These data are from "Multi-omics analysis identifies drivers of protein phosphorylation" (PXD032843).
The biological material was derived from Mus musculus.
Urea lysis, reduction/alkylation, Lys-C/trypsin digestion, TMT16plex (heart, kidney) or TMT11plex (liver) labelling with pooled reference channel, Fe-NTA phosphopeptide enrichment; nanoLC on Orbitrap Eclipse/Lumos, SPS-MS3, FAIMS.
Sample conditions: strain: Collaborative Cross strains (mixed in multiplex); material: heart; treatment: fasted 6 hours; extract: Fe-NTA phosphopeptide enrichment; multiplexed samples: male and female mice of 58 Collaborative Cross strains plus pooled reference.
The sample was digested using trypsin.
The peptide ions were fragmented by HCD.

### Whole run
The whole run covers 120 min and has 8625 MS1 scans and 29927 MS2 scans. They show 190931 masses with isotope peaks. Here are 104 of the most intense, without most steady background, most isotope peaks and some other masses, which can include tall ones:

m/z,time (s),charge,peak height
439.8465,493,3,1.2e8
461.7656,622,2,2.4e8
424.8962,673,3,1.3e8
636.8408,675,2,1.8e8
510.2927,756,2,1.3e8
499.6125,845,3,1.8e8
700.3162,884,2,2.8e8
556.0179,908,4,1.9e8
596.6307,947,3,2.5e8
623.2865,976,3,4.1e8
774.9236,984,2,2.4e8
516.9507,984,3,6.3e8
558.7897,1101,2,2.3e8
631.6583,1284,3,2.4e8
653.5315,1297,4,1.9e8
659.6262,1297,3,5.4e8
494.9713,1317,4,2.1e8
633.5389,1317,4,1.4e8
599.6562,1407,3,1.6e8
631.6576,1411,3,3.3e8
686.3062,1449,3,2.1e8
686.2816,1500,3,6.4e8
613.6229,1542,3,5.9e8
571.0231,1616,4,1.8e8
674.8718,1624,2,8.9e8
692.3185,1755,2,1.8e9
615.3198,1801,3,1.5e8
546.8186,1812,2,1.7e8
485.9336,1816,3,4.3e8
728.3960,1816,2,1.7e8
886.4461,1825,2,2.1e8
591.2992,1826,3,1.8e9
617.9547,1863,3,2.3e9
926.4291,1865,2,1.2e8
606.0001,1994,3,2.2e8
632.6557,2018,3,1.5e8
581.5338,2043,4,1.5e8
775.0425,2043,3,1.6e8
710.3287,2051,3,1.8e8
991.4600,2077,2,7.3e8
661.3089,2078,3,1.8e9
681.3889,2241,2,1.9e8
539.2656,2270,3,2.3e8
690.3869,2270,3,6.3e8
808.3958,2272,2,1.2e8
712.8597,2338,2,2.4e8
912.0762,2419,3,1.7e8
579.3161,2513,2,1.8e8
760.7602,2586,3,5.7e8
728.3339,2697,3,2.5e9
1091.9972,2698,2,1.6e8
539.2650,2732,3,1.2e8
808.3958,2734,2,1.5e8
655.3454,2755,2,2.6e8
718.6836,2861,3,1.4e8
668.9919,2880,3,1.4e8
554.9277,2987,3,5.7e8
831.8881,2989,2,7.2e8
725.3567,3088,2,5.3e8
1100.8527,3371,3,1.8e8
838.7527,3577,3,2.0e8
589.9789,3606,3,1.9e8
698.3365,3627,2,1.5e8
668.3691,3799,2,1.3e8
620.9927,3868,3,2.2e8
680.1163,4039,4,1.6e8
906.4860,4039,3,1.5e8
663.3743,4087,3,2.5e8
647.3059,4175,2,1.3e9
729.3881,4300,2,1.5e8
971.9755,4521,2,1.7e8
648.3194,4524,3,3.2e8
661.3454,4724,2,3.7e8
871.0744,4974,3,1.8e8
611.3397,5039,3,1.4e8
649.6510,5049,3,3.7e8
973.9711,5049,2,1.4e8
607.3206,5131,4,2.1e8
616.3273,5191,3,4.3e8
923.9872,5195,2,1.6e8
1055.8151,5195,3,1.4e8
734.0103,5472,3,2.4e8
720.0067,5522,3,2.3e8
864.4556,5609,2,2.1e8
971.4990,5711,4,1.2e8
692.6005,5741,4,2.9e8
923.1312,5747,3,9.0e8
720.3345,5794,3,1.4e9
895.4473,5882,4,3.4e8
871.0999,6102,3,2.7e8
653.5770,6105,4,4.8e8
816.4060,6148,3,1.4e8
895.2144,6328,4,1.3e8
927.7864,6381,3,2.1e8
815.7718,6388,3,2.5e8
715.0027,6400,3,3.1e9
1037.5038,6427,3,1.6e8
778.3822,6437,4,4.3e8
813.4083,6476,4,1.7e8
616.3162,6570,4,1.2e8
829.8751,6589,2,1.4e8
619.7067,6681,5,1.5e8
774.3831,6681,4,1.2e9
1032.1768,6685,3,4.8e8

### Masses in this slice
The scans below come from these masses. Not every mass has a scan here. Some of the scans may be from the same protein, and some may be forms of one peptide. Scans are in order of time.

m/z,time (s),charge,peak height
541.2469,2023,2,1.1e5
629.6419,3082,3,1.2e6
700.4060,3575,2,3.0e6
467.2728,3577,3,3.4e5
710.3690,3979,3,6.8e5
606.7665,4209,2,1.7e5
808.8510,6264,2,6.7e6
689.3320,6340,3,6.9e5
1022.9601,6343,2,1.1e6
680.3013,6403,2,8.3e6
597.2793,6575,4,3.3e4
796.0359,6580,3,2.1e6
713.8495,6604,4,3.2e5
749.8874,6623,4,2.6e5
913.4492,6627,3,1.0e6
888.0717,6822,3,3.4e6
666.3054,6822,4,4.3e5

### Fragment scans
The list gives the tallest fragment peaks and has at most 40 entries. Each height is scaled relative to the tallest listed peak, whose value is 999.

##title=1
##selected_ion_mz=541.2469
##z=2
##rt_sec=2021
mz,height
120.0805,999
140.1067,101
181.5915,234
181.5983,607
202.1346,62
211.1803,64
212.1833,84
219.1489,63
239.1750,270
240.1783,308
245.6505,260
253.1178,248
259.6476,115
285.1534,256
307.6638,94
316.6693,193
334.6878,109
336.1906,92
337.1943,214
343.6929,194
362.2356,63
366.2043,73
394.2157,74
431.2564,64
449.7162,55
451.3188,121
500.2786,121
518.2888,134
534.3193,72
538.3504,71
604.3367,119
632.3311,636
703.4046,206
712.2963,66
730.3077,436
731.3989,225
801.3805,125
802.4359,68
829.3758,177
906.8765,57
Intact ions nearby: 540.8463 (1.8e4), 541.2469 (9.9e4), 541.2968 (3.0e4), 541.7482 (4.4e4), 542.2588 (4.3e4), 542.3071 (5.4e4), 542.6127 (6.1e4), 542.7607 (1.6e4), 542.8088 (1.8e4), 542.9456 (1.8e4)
Assignments: imm F 120.0805, y(2) 253.1178, b(1) 362.2356, b(2)-H3PO4 431.2564, b(3)-H3PO4 518.2888, b(4)-H3PO4 632.3311, b(4)-H2O 712.2963, b(4) 730.3077, b(5)-H3PO4 731.3989, a(5) 801.3805, b(5) 829.3758
Peptide call: (tmtpro)-GS(ph)SNVFS (95%) / (tmtpro)-GSS(ph)NVFS (5%)
Too few site-determining ions to place the modification firmly.

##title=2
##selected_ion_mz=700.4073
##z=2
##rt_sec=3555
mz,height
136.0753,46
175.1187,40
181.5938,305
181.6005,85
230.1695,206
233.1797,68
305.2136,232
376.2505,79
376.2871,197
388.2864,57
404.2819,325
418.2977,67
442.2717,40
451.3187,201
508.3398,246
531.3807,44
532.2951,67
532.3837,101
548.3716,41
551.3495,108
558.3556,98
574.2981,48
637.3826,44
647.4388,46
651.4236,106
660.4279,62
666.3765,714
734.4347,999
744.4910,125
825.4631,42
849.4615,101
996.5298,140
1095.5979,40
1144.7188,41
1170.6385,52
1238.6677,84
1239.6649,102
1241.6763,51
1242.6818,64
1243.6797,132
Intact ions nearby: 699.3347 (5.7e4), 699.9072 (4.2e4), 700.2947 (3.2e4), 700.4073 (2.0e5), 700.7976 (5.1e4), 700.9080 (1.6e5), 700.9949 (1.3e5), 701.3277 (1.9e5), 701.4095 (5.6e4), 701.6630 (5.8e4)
Assignments: cleaved tag 305.2136, a(1) 376.2871, b(1) 404.2819, y(1) 451.3187, y(2) 508.3398, b(2) 551.3495, y(3) 637.3826, b(3) 666.3765, y(4) 734.4347, y(5) 849.4615, y(6) 996.5298
Peptide call: (tmtpro)-VFDPEGK(tmtpro) (99%)

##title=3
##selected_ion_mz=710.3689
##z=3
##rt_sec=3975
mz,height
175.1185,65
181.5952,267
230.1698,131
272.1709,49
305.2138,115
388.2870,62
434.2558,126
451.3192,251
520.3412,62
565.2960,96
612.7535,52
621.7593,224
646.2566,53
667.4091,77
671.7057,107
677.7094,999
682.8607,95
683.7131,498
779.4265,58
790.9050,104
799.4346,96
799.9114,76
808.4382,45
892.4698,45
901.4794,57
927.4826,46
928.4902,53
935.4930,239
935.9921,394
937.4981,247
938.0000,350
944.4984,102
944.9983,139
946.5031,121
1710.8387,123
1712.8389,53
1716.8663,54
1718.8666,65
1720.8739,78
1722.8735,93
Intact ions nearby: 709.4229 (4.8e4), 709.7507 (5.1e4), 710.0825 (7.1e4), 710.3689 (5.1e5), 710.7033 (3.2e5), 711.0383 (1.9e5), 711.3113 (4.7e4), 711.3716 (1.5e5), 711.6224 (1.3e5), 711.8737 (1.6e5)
Assignments: cleaved tag 305.2138, b(1) 434.2558, y(1) 451.3192, y(2)-H3PO4 520.3412, b(2) 565.2960, y(3)-H3PO4 667.4091, precursor-H3PO4+++ 677.7094, b(9)++ 682.8607, b(4) 779.4265, b(11)-H3PO4++ 790.9050, y(11)-H3PO4++ 799.4346
Peptide call: (tmtpro)-EMLTTQAERFS(ph)K(tmtpro) (98%)

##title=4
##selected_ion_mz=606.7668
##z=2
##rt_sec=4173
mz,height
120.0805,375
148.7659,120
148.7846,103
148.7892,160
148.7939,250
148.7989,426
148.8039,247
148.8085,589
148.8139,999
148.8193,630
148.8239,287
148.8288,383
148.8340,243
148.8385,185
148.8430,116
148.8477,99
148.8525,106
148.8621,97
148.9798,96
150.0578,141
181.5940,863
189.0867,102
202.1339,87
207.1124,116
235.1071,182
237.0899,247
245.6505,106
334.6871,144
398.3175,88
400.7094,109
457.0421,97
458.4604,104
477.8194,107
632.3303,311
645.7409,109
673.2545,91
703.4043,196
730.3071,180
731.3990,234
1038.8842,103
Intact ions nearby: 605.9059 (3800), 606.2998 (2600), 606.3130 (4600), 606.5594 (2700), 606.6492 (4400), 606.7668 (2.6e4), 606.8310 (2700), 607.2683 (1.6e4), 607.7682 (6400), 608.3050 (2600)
Assignments: imm F 120.0805, y(1) 150.0578, y(2) 237.0899, b(4)-H3PO4 632.3303, b(4) 730.3071, b(5)-H3PO4 731.3990
Peptide call: (tmtpro)-GSS(ph)NVFSM (65%) / (tmtpro)-GS(ph)SNVFSM (35%)
Too few site-determining ions to place the modification firmly.

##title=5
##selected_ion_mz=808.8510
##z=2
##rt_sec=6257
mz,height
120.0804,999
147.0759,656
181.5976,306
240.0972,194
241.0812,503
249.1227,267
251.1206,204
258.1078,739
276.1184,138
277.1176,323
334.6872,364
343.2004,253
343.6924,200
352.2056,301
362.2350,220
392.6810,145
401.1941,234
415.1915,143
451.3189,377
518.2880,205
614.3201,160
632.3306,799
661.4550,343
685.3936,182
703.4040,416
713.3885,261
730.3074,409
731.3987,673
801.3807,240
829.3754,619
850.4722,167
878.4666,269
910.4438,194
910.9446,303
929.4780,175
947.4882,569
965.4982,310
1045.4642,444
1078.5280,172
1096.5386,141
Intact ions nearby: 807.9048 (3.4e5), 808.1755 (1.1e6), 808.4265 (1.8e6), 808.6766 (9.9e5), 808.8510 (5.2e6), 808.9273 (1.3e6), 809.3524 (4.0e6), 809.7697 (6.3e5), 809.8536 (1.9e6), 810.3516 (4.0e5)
Relative to scan 1, the neutral mass is about 535.21 Da heavier. Recurring here: that scan's b(1), b(4) and b(5).
Assignments: imm F 120.0804, y(1) 147.0759, int(FE-CO) 249.1227, y(2)-H2O 258.1078, y(2) 276.1184, int(FE) 277.1176, b(1) 362.2350, b(3)-H3PO4 518.2880, b(4)-H3PO4 632.3306, b(4) 730.3074, b(5)-H3PO4 731.3987, a(5) 801.3807, b(5) 829.3754, b(6)-H3PO4 878.4666, b(7)-H3PO4 965.4982, b(7)-H2O 1045.4642, b(8)-H3PO4 1096.5386
Peptide call: (tmtpro)-GSS(ph)NVFSMFEQ (60%) / (tmtpro)-GS(ph)SNVFSMFEQ (40%)
Too few site-determining ions to place the modification firmly.

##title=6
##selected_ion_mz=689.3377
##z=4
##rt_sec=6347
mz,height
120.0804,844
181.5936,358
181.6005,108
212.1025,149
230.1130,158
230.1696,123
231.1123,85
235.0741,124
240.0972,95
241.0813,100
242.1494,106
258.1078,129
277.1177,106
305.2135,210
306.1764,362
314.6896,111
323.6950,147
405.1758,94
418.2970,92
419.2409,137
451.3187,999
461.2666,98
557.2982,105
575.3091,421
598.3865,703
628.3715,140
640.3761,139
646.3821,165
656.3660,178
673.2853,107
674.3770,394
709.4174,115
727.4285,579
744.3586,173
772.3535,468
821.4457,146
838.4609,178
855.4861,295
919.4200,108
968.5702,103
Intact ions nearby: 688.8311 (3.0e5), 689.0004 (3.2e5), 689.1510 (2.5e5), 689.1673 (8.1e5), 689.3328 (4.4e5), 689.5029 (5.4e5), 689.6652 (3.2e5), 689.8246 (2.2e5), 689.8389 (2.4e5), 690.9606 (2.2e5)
Assignments: imm F 120.0804, int(QT-H2O) 212.1025, int(QT) 230.1130, int(SM(ox)) 235.0741, int(EQ-H2O) 240.0972, int(QI) 242.1494, int(EQ) 258.1078, int(FE) 277.1177, cleaved tag 305.2135, int(FEQ) 405.1758, y(4)-H2O++ 419.2409, y(1) 451.3187, b(2)-H3PO4 461.2666, b(3)-H3PO4 575.3091, y(2) 598.3865, b(3) 673.2853, b(4)-H3PO4 674.3770, y(3)-H2O 709.4174, y(3) 727.4285, a(4) 744.3586, b(4) 772.3535, b(5)-H3PO4 821.4457, y(4)-NH3 838.4609, y(4) 855.4861, b(5) 919.4200, y(5) 968.5702
Peptide call: (tmtpro)-SS(ph)NVFSM(ox)FEQTQIQEFK(tmtpro) (65%) / (tmtpro)-S(ph)SNVFSM(ox)FEQTQIQEFK(tmtpro) (35%)
Too few site-determining ions to place the modification firmly.

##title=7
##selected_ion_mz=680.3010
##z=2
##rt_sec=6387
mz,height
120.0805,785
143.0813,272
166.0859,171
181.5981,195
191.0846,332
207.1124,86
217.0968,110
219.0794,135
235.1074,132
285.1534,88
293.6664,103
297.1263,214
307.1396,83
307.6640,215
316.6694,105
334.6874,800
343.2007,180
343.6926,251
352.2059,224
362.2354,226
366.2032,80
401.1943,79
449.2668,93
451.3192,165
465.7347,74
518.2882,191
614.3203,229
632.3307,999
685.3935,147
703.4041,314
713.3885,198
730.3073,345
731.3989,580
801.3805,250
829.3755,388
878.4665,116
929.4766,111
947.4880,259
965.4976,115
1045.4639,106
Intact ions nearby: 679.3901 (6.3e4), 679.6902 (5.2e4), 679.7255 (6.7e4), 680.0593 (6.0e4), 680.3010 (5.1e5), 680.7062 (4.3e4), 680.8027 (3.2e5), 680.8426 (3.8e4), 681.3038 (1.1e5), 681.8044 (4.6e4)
Relative to scan 1, this peptide measures about 278.11 Da heavier. Shared peaks include that scan's b(1), b(4) and b(5).
Assignments: imm F 120.0805, y(1) 166.0859, int(SM-CO) 191.0846, int(FS-CO) 207.1124, int(FS-H2O) 217.0968, int(SM) 219.0794, int(FS) 235.1074, y(2) 297.1263, b(1) 362.2354, b(2) 449.2668, b(3)-H3PO4 518.2882, b(4)-H3PO4 632.3307, b(4) 730.3073, b(5)-H3PO4 731.3989, a(5) 801.3805, b(5) 829.3755, b(6)-H3PO4 878.4665, b(7)-H3PO4 965.4976, b(7)-H2O 1045.4639
Peptide call: (tmtpro)-GSS(ph)NVFSMF (98%)

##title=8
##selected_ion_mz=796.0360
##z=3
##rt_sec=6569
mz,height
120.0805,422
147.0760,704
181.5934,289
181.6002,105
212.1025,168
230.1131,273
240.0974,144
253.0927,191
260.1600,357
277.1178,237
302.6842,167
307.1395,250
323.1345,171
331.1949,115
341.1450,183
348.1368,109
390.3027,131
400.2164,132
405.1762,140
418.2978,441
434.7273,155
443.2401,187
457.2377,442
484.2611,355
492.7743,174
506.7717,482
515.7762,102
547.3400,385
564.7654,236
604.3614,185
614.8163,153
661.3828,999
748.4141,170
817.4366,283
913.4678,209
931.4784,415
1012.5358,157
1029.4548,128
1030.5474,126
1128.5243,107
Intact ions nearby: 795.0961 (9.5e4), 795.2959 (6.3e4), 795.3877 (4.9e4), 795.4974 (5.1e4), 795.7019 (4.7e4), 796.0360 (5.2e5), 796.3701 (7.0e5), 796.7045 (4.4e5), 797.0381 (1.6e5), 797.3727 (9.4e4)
Assignments: imm F 120.0805, y(1) 147.0760, int(QT-H2O) 212.1025, int(QT) 230.1131, y(2) 260.1600, int(FE) 277.1178, a(1) 390.3027, int(FEQ) 405.1762, b(1) 418.2978, b(2) 547.3400, b(3) 604.3614, b(4) 661.3828, b(5) 748.4141, b(6)-H3PO4 817.4366, b(7)-H3PO4 931.4784, b(7) 1029.4548, b(8)-H3PO4 1030.5474, b(8) 1128.5243
Peptide call: (tmtpro)-IEGGSS(ph)NVFSMFEQTQIQ (95%)

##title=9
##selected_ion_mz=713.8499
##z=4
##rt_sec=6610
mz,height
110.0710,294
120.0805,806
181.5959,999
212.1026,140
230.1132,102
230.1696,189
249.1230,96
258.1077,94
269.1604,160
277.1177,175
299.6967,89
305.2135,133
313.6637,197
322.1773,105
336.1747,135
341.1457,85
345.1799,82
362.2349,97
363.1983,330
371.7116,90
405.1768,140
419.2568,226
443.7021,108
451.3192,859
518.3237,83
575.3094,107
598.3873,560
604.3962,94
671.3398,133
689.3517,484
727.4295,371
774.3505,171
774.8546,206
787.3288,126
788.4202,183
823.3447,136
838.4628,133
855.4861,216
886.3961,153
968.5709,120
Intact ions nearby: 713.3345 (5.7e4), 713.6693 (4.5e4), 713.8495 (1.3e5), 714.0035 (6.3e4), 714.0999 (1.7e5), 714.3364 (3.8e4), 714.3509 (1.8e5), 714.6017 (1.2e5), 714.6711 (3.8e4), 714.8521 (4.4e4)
Assignments: imm F 120.0805, int(QT-H2O) 212.1026, int(QT) 230.1132, int(FE-CO) 249.1230, int(EQ) 258.1077, int(FE) 277.1177, y(2)++ 299.6967, cleaved tag 305.2135, b(1) 362.2349, int(FEQ) 405.1768, b(2) 419.2568, y(1) 451.3192, b(4)-H3PO4 575.3094, y(2) 598.3873, precursor-H3PO4++++ 689.3517, y(3) 727.4295, b(5) 787.3288, b(6)-H3PO4 788.4202, y(4)-NH3 838.4628, y(4) 855.4861, b(6) 886.3961, y(5) 968.5709
Peptide call: (tmtpro)-GGS(ph)SNVFSMFEQTQIQEFK(tmtpro) (65%) / (tmtpro)-GGSS(ph)NVFSMFEQTQIQEFK(tmtpro) (35%)
Too few site-determining ions to place the modification firmly.

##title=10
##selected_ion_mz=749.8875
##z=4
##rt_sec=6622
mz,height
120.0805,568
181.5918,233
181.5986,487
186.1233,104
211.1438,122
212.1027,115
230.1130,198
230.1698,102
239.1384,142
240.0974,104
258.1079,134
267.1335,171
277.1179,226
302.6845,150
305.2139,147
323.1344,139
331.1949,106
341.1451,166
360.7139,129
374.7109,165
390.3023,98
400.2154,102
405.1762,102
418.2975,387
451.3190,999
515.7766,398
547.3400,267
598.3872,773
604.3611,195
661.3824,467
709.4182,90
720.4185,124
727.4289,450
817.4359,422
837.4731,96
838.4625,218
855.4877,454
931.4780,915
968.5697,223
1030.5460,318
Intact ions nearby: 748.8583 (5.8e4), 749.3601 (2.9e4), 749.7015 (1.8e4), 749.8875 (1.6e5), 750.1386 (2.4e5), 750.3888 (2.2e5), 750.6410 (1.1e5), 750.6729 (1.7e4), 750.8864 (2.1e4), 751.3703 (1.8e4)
Relative to scan 8, the neutral mass is about 610.43 Da heavier. The peaks in common include that scan's b(1), b(2), b(3) and b(4).
Assignments: imm F 120.0805, int(QT-H2O) 212.1027, int(QT) 230.1130, int(EQ-H2O) 240.0974, int(EQ) 258.1079, int(FE) 277.1179, cleaved tag 305.2139, a(1) 390.3023, int(FEQ) 405.1762, b(1) 418.2975, y(1) 451.3190, b(2) 547.3400, y(2) 598.3872, b(3) 604.3611, b(4) 661.3824, y(3)-H2O 709.4182, y(3) 727.4289, b(6) 817.4359, y(4)-H2O 837.4731, y(4)-NH3 838.4625, y(4) 855.4877, b(7) 931.4780, y(5) 968.5697, b(8) 1030.5460
Peptide call: (tmtpro)-IEGGSS(-h2o)NVFSMFEQTQIQEFK(tmtpro) (75%) / (tmtpro)-IEGGS(-h2o)SNVFSMFEQTQIQEFK(tmtpro) (10%)
Too few site-determining ions to place the modification firmly.

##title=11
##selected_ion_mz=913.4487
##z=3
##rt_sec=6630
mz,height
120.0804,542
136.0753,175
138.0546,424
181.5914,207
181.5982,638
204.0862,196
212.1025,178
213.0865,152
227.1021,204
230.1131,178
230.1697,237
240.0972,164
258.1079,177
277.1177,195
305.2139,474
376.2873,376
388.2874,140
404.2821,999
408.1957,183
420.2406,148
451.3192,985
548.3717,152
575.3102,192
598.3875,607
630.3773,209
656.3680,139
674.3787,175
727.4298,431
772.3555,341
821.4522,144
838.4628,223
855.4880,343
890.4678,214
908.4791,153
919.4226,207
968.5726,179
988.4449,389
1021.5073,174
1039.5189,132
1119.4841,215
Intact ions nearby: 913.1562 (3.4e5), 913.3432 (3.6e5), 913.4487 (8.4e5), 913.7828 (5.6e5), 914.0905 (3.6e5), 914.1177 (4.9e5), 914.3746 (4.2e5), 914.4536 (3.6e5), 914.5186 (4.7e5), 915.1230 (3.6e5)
Assignments: imm F 120.0804, int(QT-H2O) 212.1025, int(QT) 230.1131, int(EQ-H2O) 240.0972, int(EQ) 258.1079, int(FE) 277.1177, cleaved tag 305.2139, y(1) 451.3192, b(3)-H3PO4 575.3102, y(2) 598.3875, b(4)-H3PO4 674.3787, y(3) 727.4298, b(4) 772.3555, b(5)-H3PO4 821.4522, y(4)-NH3 838.4628, y(4) 855.4880, b(6)-H3PO4 908.4791, b(5) 919.4226, y(5) 968.5726, b(6)-H2O 988.4449, b(7)-H3PO4 1039.5189, b(7)-H2O 1119.4841
Peptide call: (tmtpro)-SS(ph)NVFSMFEQTQIQEFK(tmtpro) (80%) / (tmtpro)-S(ph)SNVFSMFEQTQIQEFK(tmtpro) (15%)
Too few site-determining ions to place the modification firmly.

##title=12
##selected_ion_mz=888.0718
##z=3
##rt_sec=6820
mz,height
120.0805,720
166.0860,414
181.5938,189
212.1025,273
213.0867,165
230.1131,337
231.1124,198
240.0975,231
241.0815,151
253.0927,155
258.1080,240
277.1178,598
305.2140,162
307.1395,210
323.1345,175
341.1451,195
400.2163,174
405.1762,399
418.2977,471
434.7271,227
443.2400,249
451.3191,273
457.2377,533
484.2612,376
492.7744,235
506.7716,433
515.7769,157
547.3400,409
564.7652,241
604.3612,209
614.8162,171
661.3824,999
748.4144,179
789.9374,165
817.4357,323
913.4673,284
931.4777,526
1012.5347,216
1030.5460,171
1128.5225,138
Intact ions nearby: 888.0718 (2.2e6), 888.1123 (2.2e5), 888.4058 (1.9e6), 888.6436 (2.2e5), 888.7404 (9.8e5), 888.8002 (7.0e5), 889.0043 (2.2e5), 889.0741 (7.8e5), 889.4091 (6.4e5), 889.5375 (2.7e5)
Relative to scan 8, the neutral mass is about 276.11 Da heavier. The peaks in common include scan 8's b(1), b(2), b(3), b(4), b(5) and b(8).
Assignments: imm F 120.0805, y(1) 166.0860, int(QT-H2O) 212.1025, int(QT) 230.1131, int(EQ-H2O) 240.0975, int(EQ) 258.1080, y(2)-H2O 277.1178, cleaved tag 305.2140, y(3)-H2O 405.1762, b(1) 418.2977, b(2) 547.3400, b(3) 604.3612, b(4) 661.3824, b(5) 748.4144, b(6)-H3PO4 817.4357, b(7)-H3PO4 931.4777, b(8)-H3PO4 1030.5460, b(8) 1128.5225
Peptide call: (tmtpro)-IEGGSS(ph)NVFSMFEQTQIQEF (90%)

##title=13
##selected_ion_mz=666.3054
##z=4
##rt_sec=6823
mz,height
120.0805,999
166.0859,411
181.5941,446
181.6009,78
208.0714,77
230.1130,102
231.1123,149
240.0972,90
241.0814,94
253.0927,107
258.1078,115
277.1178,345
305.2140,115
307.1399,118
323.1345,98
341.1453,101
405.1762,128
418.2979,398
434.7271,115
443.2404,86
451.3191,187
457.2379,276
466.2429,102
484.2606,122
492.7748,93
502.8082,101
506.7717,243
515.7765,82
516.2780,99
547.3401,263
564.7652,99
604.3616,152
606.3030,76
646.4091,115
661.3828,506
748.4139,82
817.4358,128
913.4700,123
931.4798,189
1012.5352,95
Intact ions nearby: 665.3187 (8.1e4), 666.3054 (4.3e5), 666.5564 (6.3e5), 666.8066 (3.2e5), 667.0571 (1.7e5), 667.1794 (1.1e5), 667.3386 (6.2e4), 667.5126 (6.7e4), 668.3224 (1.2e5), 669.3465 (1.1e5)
Same neutral mass as scan 12, at another charge and at about the same time. Recurring here: scan 12's b(1), b(2), b(3), b(4), b(5) and y(1).
Assignments: imm F 120.0805, y(1) 166.0859, int(QT) 230.1130, int(EQ-H2O) 240.0972, int(EQ) 258.1078, y(2)-H2O 277.1178, cleaved tag 305.2140, y(3)-H2O 405.1762, b(1) 418.2979, b(2) 547.3401, b(3) 604.3616, b(4) 661.3828, b(5) 748.4139, b(6)-H3PO4 817.4358, b(7)-H3PO4 931.4798
Peptide call: (tmtpro)-IEGGSS(ph)NVFSMFEQTQIQEF (85%) / (tmtpro)-IEGGS(ph)SNVFSMFEQTQIQEF (5%)
Too few site-determining ions to place the modification firmly.

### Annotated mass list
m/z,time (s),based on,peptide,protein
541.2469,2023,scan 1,(tmtpro)-GS(ph)SNVFS (site uncertain),Myl2 (or a close relative)
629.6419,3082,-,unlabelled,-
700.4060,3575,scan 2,(tmtpro)-VFDPEGK(tmtpro),Myl2
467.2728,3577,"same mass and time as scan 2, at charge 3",(tmtpro)-VFDPEGK(tmtpro),Myl2
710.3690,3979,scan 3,(tmtpro)-EMLTTQAERFS(ph)K(tmtpro),Myl2
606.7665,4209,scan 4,(tmtpro)-GSS(ph)NVFSM (site uncertain),Myl2 (or a close relative)
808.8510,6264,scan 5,(tmtpro)-GSS(ph)NVFSMFEQ (site uncertain),Myl2 (or a close relative)
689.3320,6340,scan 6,(tmtpro)-SS(ph)NVFSM(ox)FEQTQIQEFK(tmtpro) (site uncertain),Myl2
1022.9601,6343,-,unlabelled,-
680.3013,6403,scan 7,(tmtpro)-GSS(ph)NVFSMF,Myl2 (or a close relative)
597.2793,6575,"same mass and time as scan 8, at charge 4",(tmtpro)-IEGGSS(ph)NVFSMFEQTQIQ,Myl2
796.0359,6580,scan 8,(tmtpro)-IEGGSS(ph)NVFSMFEQTQIQ,Myl2
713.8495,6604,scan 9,(tmtpro)-GGS(ph)SNVFSMFEQTQIQEFK(tmtpro) (site uncertain),Myl2
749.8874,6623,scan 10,(tmtpro)-IEGGSS(-h2o)NVFSMFEQTQIQEFK(tmtpro) (site uncertain),Myl2
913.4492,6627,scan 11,(tmtpro)-SS(ph)NVFSMFEQTQIQEFK(tmtpro) (site uncertain),Myl2
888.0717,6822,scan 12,(tmtpro)-IEGGSS(ph)NVFSMFEQTQIQEF,Myl2
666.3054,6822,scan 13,(tmtpro)-IEGGSS(ph)NVFSMFEQTQIQEF (site uncertain),Myl2

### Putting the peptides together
- Scans 1, 2, 3, 4, 5, 6, 7, 8, 9, 10, 11, 12 and 13: 11 peptides of Myosin regulatory light chain 2, ventricular/cardiac muscle isoform (Myl2, P51667). These scans cover residues 10-30, 105-111 and 121-132 of its 166 residues. 4 of the peptides could also come from a close relative.